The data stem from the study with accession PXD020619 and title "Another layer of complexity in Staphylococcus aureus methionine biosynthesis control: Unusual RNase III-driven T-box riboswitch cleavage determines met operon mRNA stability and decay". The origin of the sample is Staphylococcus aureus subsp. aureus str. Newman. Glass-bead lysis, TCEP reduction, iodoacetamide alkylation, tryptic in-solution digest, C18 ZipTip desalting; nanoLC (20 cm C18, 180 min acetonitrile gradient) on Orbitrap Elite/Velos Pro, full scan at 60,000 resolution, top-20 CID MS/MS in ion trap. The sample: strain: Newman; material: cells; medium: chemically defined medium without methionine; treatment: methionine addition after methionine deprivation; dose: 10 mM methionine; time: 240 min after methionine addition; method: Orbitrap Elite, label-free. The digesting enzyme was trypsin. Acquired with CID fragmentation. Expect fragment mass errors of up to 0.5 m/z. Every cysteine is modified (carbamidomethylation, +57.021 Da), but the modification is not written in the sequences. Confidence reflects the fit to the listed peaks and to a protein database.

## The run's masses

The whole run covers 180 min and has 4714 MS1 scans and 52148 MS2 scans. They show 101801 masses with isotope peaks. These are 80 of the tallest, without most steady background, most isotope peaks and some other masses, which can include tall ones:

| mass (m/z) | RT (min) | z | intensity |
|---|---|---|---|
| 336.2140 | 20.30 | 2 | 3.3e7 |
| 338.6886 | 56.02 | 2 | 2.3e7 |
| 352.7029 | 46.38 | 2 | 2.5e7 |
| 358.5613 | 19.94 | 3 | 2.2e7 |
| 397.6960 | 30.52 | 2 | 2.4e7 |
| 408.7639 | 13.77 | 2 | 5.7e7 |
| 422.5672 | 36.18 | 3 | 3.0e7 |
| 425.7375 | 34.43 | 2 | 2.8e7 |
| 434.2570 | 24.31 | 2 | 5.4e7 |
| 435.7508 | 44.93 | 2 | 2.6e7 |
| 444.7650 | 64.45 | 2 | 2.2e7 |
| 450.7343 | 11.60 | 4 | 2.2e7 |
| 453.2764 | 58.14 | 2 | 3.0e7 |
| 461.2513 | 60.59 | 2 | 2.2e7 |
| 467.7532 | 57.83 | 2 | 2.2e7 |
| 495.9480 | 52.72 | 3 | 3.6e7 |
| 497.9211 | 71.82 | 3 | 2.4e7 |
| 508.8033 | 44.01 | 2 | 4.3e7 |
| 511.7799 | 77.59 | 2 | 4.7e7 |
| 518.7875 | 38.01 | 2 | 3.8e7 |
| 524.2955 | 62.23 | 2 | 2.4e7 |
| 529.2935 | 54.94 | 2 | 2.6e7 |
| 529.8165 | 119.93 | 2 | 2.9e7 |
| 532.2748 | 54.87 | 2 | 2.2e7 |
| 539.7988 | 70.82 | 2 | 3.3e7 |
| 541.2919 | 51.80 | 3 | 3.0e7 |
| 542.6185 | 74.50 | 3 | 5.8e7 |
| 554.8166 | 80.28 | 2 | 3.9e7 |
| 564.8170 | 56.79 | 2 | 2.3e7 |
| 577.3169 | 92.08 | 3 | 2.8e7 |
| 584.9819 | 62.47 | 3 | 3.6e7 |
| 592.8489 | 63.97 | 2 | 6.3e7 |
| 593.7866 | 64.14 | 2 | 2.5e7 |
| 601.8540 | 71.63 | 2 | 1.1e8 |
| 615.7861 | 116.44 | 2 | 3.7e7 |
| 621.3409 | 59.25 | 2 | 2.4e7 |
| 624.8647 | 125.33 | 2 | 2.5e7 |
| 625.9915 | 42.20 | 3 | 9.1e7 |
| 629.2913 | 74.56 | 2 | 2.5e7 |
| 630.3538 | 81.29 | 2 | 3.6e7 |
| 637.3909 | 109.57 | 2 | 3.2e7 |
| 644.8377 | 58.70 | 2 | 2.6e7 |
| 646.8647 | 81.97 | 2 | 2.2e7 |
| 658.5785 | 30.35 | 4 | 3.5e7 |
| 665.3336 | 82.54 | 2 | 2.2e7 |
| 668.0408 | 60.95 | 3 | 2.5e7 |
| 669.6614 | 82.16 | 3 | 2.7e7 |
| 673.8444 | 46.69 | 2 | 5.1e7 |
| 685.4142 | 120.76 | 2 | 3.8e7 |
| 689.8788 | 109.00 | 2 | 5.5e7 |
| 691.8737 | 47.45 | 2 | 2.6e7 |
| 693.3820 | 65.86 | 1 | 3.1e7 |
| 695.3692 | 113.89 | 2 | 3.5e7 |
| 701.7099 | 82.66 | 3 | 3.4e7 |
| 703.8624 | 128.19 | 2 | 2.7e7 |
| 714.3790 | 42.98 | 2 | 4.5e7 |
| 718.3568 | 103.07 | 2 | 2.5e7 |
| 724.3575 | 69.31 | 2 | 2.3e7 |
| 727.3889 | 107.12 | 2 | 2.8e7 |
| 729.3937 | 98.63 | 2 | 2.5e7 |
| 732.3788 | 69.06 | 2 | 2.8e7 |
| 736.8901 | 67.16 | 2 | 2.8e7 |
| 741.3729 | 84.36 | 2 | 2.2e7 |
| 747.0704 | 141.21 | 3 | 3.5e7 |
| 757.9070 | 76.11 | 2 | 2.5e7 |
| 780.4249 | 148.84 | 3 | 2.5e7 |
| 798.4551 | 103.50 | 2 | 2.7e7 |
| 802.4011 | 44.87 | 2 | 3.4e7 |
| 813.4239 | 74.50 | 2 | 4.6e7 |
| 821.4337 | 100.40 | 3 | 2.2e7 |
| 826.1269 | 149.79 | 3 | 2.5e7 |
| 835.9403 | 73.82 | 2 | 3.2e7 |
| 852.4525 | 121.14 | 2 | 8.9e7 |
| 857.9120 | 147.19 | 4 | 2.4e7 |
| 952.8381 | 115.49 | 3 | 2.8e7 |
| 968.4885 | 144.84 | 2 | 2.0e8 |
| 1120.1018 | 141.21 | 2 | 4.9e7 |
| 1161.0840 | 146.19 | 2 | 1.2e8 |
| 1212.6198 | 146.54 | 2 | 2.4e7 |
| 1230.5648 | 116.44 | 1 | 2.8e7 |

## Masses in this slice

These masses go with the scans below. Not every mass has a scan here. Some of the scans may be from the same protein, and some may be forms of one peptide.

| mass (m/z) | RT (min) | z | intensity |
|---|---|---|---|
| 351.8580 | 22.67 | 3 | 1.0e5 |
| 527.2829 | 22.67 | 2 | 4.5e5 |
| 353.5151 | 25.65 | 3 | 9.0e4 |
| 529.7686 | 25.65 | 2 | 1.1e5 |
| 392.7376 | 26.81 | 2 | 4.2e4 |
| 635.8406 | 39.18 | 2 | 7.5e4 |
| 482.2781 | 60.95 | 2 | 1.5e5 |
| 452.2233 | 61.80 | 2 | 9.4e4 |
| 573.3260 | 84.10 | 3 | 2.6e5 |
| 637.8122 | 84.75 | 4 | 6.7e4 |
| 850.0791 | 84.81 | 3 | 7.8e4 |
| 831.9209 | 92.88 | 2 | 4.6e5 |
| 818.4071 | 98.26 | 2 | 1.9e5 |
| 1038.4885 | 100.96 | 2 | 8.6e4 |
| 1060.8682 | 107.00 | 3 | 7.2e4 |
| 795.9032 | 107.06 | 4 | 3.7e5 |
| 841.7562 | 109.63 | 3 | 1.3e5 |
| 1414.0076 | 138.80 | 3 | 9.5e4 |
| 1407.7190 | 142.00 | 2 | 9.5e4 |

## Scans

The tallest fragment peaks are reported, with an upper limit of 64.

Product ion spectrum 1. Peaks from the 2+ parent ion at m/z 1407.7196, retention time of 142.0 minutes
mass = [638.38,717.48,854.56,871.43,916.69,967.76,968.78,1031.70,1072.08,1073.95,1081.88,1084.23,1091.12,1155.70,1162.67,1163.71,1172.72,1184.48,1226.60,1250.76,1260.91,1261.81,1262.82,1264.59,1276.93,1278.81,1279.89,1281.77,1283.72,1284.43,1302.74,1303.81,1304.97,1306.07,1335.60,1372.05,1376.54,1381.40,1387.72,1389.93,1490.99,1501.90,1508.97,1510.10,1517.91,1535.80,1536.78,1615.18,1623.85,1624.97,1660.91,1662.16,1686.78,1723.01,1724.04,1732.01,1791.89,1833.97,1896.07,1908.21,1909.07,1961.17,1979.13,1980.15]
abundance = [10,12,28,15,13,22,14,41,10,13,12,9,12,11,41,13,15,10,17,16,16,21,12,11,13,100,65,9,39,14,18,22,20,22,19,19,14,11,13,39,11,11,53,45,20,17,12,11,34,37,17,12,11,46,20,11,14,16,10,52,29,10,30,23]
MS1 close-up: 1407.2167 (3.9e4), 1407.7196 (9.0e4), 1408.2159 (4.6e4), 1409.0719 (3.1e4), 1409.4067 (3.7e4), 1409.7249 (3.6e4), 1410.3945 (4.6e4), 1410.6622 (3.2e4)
Peak labels:
m/z 717.48: y7
m/z 854.56: y8
m/z 967.76: y9
m/z 968.78: y9 isotope
m/z 1162.67: a12
m/z 1261.81: y12-17
m/z 1262.82: y12-17 isotope
m/z 1278.81: y12
m/z 1279.89: y12 isotope
m/z 1283.72: b25(2+)
m/z 1387.72: b14-17
m/z 1508.97: y14
m/z 1510.10: y14 isotope
m/z 1535.80: b15
m/z 1536.78: b15 isotope
m/z 1623.85: y15
m/z 1624.97: y15 isotope
m/z 1723.01: y16
m/z 1724.04: y16 isotope
m/z 1908.21: y18
m/z 1909.07: y18 isotope
m/z 1961.17: y19-18
m/z 1979.13: y19
m/z 1980.15: y19 isotope
Candidate: SGGINNEYAGQVDVMPTILHLAGIDTK via the M+1 peak (prob. 75%)

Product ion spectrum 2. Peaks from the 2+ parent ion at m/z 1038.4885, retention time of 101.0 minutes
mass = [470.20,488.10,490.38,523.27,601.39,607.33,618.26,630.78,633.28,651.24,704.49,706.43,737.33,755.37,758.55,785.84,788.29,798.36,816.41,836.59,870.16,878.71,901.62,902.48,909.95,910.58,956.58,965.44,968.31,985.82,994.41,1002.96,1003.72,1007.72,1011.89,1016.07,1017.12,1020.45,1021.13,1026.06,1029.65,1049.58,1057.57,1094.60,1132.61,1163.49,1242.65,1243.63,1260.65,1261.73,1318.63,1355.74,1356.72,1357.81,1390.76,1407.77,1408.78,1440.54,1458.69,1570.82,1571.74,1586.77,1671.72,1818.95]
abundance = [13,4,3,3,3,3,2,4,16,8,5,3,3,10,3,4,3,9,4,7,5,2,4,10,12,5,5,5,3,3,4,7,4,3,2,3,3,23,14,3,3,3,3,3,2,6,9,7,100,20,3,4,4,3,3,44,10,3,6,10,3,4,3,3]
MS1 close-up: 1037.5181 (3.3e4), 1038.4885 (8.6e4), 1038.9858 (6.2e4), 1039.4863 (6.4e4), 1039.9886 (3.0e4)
Peak labels:
m/z 490.38: y5
m/z 601.39: y6-17
m/z 618.26: y6
m/z 651.24: b5-18
m/z 704.49: y12(2+)
m/z 737.33: y7-18
m/z 755.37: y7
m/z 798.36: b6-18
m/z 816.41: b6
m/z 836.59: y14(2+)
m/z 902.48: y8
m/z 909.95: y15(2+)
m/z 1029.65: parent-18(2+)
m/z 1049.58: y9
m/z 1163.49: y10
m/z 1242.65: y11-18
m/z 1260.65: y11
m/z 1261.73: y11 isotope
m/z 1390.76: y12-17
m/z 1407.77: y12
m/z 1408.78: y12 isotope
m/z 1458.69: b11
m/z 1570.82: y13
m/z 1571.74: y13 isotope
m/z 1586.77: b12
m/z 1818.95: y15
Candidate: EQFTYFPNFFHQTGQGK (prob. 99%)

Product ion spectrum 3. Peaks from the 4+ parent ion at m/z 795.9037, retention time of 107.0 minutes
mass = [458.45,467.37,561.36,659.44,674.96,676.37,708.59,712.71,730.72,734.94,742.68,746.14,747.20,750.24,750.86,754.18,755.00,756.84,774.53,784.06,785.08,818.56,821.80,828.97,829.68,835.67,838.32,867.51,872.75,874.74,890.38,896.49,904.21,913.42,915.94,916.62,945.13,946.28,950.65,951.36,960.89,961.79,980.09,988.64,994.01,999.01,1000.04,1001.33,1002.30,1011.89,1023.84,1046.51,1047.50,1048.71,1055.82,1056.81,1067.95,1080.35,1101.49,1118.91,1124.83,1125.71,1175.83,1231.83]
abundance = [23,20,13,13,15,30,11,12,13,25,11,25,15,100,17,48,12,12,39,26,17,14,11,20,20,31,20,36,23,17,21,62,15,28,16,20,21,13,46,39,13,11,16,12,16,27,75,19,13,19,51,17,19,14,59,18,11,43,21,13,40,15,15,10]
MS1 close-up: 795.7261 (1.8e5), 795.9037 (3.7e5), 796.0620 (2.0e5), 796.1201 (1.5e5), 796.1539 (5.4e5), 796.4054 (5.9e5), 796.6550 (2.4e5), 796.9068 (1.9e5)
Peak labels:
m/z 561.36: y5
m/z 676.37: y6
m/z 750.24: b19(3+)
m/z 754.18: y13(2+)
m/z 835.67: y14(2+)
m/z 867.51: y22(3+)
m/z 896.49: y23(3+)
m/z 904.21: y15(2+)
m/z 950.65: y24(3+)
m/z 960.89: y16(2+)
m/z 1011.89: y17(2+)
m/z 1046.51: b9
m/z 1067.95: y18(2+)
m/z 1118.91: y19(2+)
m/z 1124.83: b19(2+)
m/z 1231.83: y21(2+)
Candidate: SPFYSHLITLTNHYPFTLDEKDATIEK (prob. 99%)

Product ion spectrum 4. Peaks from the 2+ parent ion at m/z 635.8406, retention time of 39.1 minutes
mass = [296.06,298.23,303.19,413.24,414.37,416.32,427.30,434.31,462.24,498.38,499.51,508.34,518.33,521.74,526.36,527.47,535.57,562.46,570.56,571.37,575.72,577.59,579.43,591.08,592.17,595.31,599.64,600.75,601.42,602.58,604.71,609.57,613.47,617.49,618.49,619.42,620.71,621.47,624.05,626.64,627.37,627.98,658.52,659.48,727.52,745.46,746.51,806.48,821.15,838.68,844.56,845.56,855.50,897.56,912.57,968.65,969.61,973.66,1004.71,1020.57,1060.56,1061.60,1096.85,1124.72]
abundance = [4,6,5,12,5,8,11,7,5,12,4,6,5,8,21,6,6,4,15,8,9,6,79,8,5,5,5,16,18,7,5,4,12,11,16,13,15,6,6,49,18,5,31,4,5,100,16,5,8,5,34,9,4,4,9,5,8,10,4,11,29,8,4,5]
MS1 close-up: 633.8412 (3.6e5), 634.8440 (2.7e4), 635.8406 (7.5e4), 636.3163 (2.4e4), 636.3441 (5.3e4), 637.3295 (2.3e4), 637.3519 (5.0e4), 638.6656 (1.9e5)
Peak labels:
m/z 298.23: b3
m/z 303.19: y2
m/z 416.32: y3
m/z 427.30: b4
m/z 498.38: a5
m/z 508.34: b5-18
m/z 526.36: b5
m/z 527.47: b5 isotope
m/z 570.56: y11-18(2+)
m/z 579.43: y11(2+)
m/z 595.31: b6-18
m/z 601.42: y5
m/z 602.58: y5 isotope
m/z 613.47: b6
m/z 626.64: parent-18(2+)
m/z 658.52: y6
m/z 659.48: y6 isotope
m/z 745.46: y7
m/z 746.51: y7 isotope
m/z 844.56: y8
m/z 845.56: y8 isotope
m/z 855.50: b9
m/z 968.65: b10
m/z 973.66: y9
m/z 1060.56: y10
m/z 1061.60: y10 isotope
Candidate: LPSEVSGGQLQR (prob. 99%)

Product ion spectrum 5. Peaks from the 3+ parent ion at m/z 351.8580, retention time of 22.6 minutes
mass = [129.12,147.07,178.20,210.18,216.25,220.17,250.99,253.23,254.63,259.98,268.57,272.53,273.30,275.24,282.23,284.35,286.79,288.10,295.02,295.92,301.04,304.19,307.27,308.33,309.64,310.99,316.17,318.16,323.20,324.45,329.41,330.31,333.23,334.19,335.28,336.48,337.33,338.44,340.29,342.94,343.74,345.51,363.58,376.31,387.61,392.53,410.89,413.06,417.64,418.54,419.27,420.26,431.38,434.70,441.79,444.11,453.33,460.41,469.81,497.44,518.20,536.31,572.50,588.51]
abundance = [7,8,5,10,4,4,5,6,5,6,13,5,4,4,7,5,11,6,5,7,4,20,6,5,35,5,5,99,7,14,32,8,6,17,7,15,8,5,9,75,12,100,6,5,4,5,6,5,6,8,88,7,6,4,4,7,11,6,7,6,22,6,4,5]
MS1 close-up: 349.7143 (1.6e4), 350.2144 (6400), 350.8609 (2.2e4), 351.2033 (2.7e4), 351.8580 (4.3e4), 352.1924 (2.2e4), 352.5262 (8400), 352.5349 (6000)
Peak labels:
m/z 210.18: y3(2+) or b4-18(2+)
m/z 268.57: b5(2+)
m/z 304.19: y2-18
m/z 309.64: y5(2+)
m/z 318.16: b6(2+)
m/z 419.27: y3
m/z 420.26: y3 isotope
m/z 518.20: y4 or b5-18
m/z 536.31: b5
Candidate: GHNQVVPFR (prob. 80%)

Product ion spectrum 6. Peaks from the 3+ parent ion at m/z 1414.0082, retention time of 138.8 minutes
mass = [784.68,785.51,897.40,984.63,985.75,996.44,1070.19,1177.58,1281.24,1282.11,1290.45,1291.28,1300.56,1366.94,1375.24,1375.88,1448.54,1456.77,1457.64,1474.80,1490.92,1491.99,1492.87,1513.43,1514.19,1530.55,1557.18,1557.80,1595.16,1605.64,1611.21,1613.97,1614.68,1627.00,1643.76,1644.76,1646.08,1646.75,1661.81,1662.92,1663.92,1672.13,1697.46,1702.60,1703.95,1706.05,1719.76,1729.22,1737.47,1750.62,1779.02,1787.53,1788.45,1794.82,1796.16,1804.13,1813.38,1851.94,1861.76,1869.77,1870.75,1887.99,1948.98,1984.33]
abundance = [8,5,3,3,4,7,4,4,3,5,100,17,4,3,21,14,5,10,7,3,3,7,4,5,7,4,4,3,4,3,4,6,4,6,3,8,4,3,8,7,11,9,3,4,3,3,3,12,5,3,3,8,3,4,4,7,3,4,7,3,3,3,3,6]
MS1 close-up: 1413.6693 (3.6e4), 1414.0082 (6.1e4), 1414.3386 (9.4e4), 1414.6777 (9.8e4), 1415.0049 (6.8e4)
Peak labels:
m/z 784.68: y7
m/z 785.51: y7 isotope
m/z 984.63: y9
m/z 1070.19: y19(2+)
m/z 1290.45: y24(2+)
m/z 1375.24: b26(2+) or y26(2+)
m/z 1456.77: y27(2+)
m/z 1491.99: y13
m/z 1492.87: y13 isotope
m/z 1513.43: y28(2+)
m/z 1557.18: y29(2+)
m/z 1613.97: y30(2+)
m/z 1644.76: b15-17
m/z 1646.08: y15-18
m/z 1661.81: b15
m/z 1662.92: b15 isotope
m/z 1663.92: y15
m/z 1729.22: b32(2+)
m/z 1787.53: y33(2+)
Candidate: TSDSEFTMDNSLYGLPQGSAFSLKGDN(+0.98)TYQSLPAILDQK (prob. 45%); else TSDSEFTMDNSLYGLPQGSAFSLKGDNTYQ(+0.98)SLPAILDQK (prob. 25%)

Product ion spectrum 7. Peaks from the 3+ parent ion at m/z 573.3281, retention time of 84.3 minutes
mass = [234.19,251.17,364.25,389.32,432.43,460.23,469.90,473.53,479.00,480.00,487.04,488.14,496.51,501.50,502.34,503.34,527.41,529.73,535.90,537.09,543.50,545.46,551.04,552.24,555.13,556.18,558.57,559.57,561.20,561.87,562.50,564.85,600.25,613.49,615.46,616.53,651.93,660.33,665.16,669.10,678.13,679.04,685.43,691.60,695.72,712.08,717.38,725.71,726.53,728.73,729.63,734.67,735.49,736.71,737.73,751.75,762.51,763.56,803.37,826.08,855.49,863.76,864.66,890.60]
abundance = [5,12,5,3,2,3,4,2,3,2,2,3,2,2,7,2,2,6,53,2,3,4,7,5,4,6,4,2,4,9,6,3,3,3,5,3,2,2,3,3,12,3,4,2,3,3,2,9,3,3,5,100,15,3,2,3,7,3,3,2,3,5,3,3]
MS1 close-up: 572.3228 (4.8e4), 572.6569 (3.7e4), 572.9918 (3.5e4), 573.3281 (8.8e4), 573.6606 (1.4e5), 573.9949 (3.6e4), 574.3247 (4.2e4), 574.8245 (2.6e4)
Peak labels:
m/z 251.17: b2
m/z 364.25: b3
m/z 389.32: y3
m/z 432.43: y7(2+)
m/z 502.34: y4
m/z 503.34: y4 isotope
m/z 535.90: y13(3+)
m/z 613.49: y10(2+)
m/z 615.46: y5
m/z 678.13: y11(2+)
m/z 725.71: y12-18(2+)
m/z 734.67: y12(2+)
m/z 762.51: y6
m/z 763.56: y6 isotope
m/z 855.49: b7
Candidate: IHLESFQTFLINKK (prob. 99%)

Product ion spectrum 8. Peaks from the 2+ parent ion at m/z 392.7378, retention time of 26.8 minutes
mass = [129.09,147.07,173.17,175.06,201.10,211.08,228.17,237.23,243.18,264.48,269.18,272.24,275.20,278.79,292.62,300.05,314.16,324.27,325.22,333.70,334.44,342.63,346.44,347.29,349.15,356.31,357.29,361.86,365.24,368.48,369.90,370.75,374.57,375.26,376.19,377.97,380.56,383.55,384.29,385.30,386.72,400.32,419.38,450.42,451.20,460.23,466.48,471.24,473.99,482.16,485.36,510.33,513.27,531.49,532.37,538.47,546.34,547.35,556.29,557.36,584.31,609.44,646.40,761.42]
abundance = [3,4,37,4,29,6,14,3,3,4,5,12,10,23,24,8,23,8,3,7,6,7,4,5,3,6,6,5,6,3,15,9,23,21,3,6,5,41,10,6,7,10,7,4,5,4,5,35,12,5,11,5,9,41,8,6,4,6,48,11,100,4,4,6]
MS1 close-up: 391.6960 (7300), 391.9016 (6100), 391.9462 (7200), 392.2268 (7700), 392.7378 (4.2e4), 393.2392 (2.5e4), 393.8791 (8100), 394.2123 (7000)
Peak labels:
m/z 173.17: a2
m/z 175.06: y1
m/z 201.10: b2
m/z 272.24: y2
m/z 292.62: y5(2+)
m/z 314.16: b3
m/z 383.55: parent-18(2+)
m/z 400.32: y3
m/z 471.24: y4
m/z 513.27: b5
m/z 584.31: y5
Candidate: SLLAQPR (prob. 99%)

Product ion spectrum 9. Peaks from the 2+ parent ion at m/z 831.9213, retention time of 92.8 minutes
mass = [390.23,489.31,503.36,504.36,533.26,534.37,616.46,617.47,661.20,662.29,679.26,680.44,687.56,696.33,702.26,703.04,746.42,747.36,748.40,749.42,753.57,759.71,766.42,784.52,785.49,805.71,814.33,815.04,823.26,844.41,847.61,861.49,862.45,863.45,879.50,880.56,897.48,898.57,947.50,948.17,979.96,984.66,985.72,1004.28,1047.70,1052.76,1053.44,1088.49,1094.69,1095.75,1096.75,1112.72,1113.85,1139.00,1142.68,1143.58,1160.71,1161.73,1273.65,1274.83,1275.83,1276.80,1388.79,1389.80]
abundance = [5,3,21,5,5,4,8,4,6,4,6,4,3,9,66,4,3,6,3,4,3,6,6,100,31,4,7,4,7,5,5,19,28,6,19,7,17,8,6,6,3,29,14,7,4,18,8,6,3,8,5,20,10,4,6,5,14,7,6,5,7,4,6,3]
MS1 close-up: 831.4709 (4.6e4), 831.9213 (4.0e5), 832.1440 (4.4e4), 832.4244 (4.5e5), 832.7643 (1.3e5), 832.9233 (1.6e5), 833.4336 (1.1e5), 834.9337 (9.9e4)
Peak labels:
m/z 390.23: y3
m/z 503.36: y4
m/z 504.36: y4 isotope
m/z 533.26: b5-18
m/z 616.46: y5
m/z 617.47: y5 isotope
m/z 679.26: b6
m/z 687.56: y6
m/z 749.42: b7-17
m/z 766.42: b7
m/z 784.52: y7
m/z 785.49: y7 isotope
m/z 861.49: b8-18
m/z 862.45: b8-17
m/z 863.45: b8-17 isotope
m/z 879.50: b8
m/z 897.48: y8
m/z 898.57: y8 isotope
m/z 984.66: y9
m/z 985.72: y9 isotope
m/z 1047.70: b10
m/z 1094.69: y10-18
m/z 1095.75: y10-17
m/z 1096.75: y10-17 isotope
m/z 1112.72: y10
m/z 1113.85: y10 isotope
m/z 1142.68: b11-18
m/z 1160.71: b11
m/z 1161.73: b11 isotope
m/z 1273.65: b12
m/z 1274.83: b12 isotope
m/z 1275.83: y11
m/z 1276.80: y11 isotope
m/z 1388.79: b13
m/z 1389.80: b13 isotope
Candidate: GDNTYQSLPAILDQK (prob. 99%)

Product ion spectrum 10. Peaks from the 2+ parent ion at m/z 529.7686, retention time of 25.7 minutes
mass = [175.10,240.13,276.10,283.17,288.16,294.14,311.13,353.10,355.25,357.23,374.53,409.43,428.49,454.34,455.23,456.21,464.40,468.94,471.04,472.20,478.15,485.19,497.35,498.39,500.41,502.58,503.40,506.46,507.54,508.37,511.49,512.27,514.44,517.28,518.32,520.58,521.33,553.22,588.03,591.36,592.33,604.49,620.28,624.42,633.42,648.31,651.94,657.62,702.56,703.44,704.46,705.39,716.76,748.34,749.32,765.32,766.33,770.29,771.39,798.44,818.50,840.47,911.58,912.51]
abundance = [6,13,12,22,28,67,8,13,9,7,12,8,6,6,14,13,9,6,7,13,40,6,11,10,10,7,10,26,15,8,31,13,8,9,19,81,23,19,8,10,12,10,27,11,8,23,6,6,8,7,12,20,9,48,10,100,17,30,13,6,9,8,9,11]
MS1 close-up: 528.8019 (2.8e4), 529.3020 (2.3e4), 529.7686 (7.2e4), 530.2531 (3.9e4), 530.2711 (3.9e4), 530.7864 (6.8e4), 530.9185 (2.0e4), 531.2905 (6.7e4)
Peak labels:
m/z 276.10: y2-18
m/z 283.17: a2
m/z 294.14: y2
m/z 311.13: b2
m/z 520.58: parent-18(2+)
m/z 553.22: b4
m/z 620.28: y5
m/z 748.34: y6
m/z 749.32: y6 isotope
m/z 765.32: b6
m/z 766.33: b6 isotope
m/z 911.58: y7
m/z 912.51: b7
Candidate: FYKNPDFK (prob. 99%)

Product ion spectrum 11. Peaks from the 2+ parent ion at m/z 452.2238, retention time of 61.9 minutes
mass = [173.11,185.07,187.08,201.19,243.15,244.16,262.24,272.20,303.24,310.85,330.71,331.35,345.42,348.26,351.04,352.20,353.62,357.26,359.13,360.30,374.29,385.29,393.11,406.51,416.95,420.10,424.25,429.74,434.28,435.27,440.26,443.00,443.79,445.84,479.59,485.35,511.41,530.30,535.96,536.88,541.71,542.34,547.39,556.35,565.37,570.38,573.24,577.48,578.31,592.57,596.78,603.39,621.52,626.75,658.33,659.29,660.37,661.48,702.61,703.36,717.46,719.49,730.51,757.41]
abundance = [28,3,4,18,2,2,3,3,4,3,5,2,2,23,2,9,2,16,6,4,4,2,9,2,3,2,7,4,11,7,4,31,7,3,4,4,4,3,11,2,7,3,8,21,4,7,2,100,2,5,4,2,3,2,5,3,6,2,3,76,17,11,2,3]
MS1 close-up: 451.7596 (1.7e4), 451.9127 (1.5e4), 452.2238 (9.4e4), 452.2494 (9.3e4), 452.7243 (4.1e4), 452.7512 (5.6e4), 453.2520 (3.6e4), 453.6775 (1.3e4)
Peak labels:
m/z 173.11: a2
m/z 201.19: b2
m/z 262.24: y2
m/z 348.26: b3
m/z 352.20: y5(2+)
m/z 393.11: y3
m/z 443.00: parent-18(2+)
m/z 511.41: b4
m/z 556.35: y4
m/z 703.36: y5
Candidate: SLFYMSR (prob. 45%)

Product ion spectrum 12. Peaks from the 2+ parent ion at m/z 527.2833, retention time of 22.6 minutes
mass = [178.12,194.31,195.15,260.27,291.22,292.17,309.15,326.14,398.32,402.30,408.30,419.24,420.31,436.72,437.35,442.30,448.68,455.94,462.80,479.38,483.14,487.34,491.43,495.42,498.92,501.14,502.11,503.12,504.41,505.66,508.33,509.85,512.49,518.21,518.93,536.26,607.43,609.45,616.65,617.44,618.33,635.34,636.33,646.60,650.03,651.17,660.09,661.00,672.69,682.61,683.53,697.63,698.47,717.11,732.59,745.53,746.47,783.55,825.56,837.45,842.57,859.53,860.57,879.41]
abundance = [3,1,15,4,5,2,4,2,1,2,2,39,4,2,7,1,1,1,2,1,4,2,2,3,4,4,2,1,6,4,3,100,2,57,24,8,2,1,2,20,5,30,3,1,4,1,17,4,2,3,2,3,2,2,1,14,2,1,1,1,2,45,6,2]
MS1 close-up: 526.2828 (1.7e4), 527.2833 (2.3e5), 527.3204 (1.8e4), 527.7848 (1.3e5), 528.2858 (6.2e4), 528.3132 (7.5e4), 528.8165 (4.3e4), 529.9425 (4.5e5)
Peak labels:
m/z 195.15: b2
m/z 291.22: b3-18
m/z 309.15: b3
m/z 419.24: y3
m/z 437.35: b4
m/z 498.92: y8(2+)
m/z 508.33: a5
m/z 536.26: b5
m/z 617.44: y5
m/z 635.34: b6
m/z 636.33: b6 isotope
m/z 745.53: y6
m/z 746.47: y6 isotope
m/z 842.57: y7-17
m/z 859.53: y7
m/z 860.57: y7 isotope
m/z 879.41: b8
Candidate: GHNQVVPFR (prob. 99%)

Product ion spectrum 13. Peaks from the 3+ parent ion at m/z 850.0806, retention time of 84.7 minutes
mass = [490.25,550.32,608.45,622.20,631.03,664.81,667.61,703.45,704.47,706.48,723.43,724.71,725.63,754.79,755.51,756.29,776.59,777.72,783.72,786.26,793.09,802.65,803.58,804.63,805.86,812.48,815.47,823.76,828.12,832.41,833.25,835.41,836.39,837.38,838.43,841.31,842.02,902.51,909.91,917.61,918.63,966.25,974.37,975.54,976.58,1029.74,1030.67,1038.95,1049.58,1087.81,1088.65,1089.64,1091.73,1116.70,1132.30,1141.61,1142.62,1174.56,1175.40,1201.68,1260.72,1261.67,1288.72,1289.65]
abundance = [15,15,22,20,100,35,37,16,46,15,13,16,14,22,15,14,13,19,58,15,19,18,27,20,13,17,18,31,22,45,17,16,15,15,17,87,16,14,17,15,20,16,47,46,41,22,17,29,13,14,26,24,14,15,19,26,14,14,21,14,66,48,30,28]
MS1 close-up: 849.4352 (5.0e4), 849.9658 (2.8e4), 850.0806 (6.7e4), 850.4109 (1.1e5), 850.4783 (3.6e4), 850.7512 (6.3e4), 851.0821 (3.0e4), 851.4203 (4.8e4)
Relative to scan 2, the neutral mass is about 472.26 Da heavier. Recurring here: scan 2's y5, y7, y8, y9, y11, y12(2+) and y15(2+). Shifted by that mass: scan 2's b6 to 1288.72 (b11 here).
Peak labels:
m/z 490.25: y5
m/z 631.03: y11(2+)
m/z 704.47: y12(2+)
m/z 755.51: y7
m/z 783.72: y20(3+)
m/z 786.26: y13(2+)
m/z 823.76: b14(2+)
m/z 902.51: y8
m/z 909.91: y15(2+)
m/z 966.25: b16(2+)
m/z 974.37: y16(2+)
m/z 1038.95: y17(2+)
m/z 1049.58: y9
m/z 1141.61: b10
m/z 1142.62: b10 isotope
m/z 1174.56: y20(2+)
m/z 1201.68: b21(2+)
m/z 1260.72: y11
m/z 1261.67: y11 isotope
m/z 1288.72: b11
m/z 1289.65: b11 isotope
Candidate: LSSGKEQFTYFPNFFHQTGQGK (prob. 99%)

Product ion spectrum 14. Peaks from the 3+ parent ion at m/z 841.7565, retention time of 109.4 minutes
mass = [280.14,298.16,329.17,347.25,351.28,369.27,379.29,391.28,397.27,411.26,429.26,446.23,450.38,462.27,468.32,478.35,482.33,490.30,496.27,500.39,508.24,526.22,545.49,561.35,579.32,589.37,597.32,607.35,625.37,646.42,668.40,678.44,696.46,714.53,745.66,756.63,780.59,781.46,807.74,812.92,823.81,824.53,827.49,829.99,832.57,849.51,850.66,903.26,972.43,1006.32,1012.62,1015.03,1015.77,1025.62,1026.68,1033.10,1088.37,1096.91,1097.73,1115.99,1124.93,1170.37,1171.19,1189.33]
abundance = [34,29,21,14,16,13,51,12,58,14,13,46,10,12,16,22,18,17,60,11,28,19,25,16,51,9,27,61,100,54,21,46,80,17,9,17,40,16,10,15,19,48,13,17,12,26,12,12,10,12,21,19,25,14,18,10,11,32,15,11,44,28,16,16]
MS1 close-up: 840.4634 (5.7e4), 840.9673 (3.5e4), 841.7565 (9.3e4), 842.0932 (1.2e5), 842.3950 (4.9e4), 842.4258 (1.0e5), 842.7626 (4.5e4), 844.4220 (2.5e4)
Peak labels:
m/z 391.28: y3
m/z 756.63: b13(2+)
m/z 780.59: y19(3+)
m/z 812.92: y20(3+)
m/z 849.51: y7
m/z 850.66: y7 isotope
m/z 903.26: y15(2+)
m/z 1012.62: y8
m/z 1015.03: y17(2+)
m/z 1096.91: y18(2+)
m/z 1124.93: b19(2+)
m/z 1170.37: y19(2+)
m/z 1189.33: b20(2+)
Candidate: SPFYSHLITLTNHYPFTLDEK (prob. 90%)

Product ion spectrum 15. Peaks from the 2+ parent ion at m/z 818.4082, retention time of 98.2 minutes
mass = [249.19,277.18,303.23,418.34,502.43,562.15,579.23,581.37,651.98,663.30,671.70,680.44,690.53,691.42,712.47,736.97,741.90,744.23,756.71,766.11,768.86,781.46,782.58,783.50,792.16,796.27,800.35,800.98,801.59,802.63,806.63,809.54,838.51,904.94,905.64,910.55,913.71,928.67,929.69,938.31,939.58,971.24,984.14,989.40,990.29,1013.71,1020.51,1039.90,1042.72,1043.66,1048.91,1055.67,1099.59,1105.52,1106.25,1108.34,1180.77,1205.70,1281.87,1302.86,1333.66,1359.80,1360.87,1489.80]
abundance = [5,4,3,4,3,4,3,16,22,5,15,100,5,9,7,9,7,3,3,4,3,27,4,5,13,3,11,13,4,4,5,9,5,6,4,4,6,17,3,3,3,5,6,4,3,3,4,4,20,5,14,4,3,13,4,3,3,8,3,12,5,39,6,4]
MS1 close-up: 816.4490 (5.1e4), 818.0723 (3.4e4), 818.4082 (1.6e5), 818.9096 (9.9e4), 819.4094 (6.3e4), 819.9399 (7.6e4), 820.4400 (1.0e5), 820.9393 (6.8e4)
Peak labels:
m/z 249.19: a2
m/z 277.18: b2
m/z 303.23: y3
m/z 418.34: y4
m/z 581.37: y5
m/z 651.98: y11(2+)
m/z 671.70: y12-18(2+)
m/z 680.44: y6
m/z 690.53: b6-18
m/z 691.42: b6-17
m/z 736.97: y13(2+)
m/z 781.46: y7
m/z 782.58: y7 isotope
m/z 809.54: parent-18(2+)
m/z 838.51: b7-17
m/z 910.55: y8-18
m/z 928.67: y8
m/z 929.69: y8 isotope
m/z 939.58: b8-17
m/z 1042.72: y9
m/z 1043.66: y9 isotope
m/z 1055.67: b9
m/z 1205.70: y10
m/z 1302.86: y11
m/z 1333.66: b11
m/z 1359.80: y12
m/z 1360.87: y12 isotope
m/z 1489.80: b13
Candidate: YLGPYNFTVYDGVK (prob. 99%)

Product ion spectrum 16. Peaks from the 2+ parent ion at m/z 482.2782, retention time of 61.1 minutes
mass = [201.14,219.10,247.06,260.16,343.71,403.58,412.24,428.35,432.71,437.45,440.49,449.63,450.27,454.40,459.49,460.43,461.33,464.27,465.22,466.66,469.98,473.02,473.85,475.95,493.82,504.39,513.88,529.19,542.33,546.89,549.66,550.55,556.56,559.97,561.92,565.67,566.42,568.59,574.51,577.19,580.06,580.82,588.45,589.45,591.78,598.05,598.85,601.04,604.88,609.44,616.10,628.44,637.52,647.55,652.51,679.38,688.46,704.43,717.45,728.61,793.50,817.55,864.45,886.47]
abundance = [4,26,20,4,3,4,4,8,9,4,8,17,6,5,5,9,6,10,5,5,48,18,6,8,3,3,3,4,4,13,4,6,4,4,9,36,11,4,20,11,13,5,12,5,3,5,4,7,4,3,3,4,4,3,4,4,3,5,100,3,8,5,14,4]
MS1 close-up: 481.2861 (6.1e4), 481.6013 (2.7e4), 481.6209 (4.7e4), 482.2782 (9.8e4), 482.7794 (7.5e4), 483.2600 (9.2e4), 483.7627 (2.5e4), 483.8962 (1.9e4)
Peak labels:
m/z 219.10: a2
m/z 247.06: b2
m/z 260.16: y2
m/z 432.71: y7(2+)
m/z 460.43: y4
m/z 504.39: b4
m/z 588.45: y5
m/z 589.45: y5 isotope
m/z 704.43: b6
m/z 717.45: y6
m/z 817.55: b7
m/z 864.45: y7
Candidate: VFEQSLLK (prob. 90%); else FVTNELLK (prob. 5%)

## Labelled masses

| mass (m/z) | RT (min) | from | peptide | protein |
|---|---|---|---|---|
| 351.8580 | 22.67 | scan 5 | GHNQVVPFR (uncertain) | ltaS, if the peptide is right |
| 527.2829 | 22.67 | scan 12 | GHNQVVPFR | ltaS |
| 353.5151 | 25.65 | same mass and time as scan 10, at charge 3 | FYKNPDFK | ltaS |
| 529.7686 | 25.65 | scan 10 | FYKNPDFK | ltaS |
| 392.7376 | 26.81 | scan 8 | SLLAQPR | nikE |
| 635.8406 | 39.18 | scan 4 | LPSEVSGGQLQR | nikE |
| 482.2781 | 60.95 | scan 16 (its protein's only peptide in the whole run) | VFEQSLLK | NWMN_0650 (or a close relative) (rests on one peptide) |
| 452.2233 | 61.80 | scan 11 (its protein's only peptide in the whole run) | SLFYMSR (only a guess) | dltB, if the peptide is right (rests on one peptide) |
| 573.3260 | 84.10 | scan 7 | IHLESFQTFLINKK | ltaS |
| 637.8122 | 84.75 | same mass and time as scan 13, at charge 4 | LSSGKEQFTYFPNFFHQTGQGK | ltaS |
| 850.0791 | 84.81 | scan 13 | LSSGKEQFTYFPNFFHQTGQGK | ltaS |
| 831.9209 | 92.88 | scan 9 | GDNTYQSLPAILDQK | ltaS |
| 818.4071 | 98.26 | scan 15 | YLGPYNFTVYDGVK | ltaS |
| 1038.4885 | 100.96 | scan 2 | EQFTYFPNFFHQTGQGK | ltaS |
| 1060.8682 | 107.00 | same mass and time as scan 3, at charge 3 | SPFYSHLITLTNHYPFTLDEKDATIEK | ltaS |
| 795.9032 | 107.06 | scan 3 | SPFYSHLITLTNHYPFTLDEKDATIEK | ltaS |
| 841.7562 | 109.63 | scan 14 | SPFYSHLITLTNHYPFTLDEK | ltaS |
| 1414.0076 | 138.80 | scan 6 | TSDSEFTMDNSLYGLPQGSAFSLKGDN(+0.98)TYQSLPAILDQK (only a guess) | ltaS, if the peptide is right |
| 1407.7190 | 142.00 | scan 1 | SGGINNEYAGQVDVMPTILHLAGIDTK via the M+1 peak (uncertain) | ltaS, if the peptide is right |

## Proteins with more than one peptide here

- Scans 2, 3, 7, 9, 10, 12, 13, 14 and 15: 9 peptides of Lipoteichoic acid synthase (ltaS, Q99VQ4). These scans cover residues 193-206, 252-265, 278-299, 324-338, 404-430, 555-563 and 620-627 of its 646 residues. Scans 1, 5 and 6 may belong here too.
- Scans 4 and 8: 2 peptides of Nickel import system ATP-binding protein NikE (nikE, Q99UA3). These scans cover residues 124-135 and 141-147 of its 233 residues.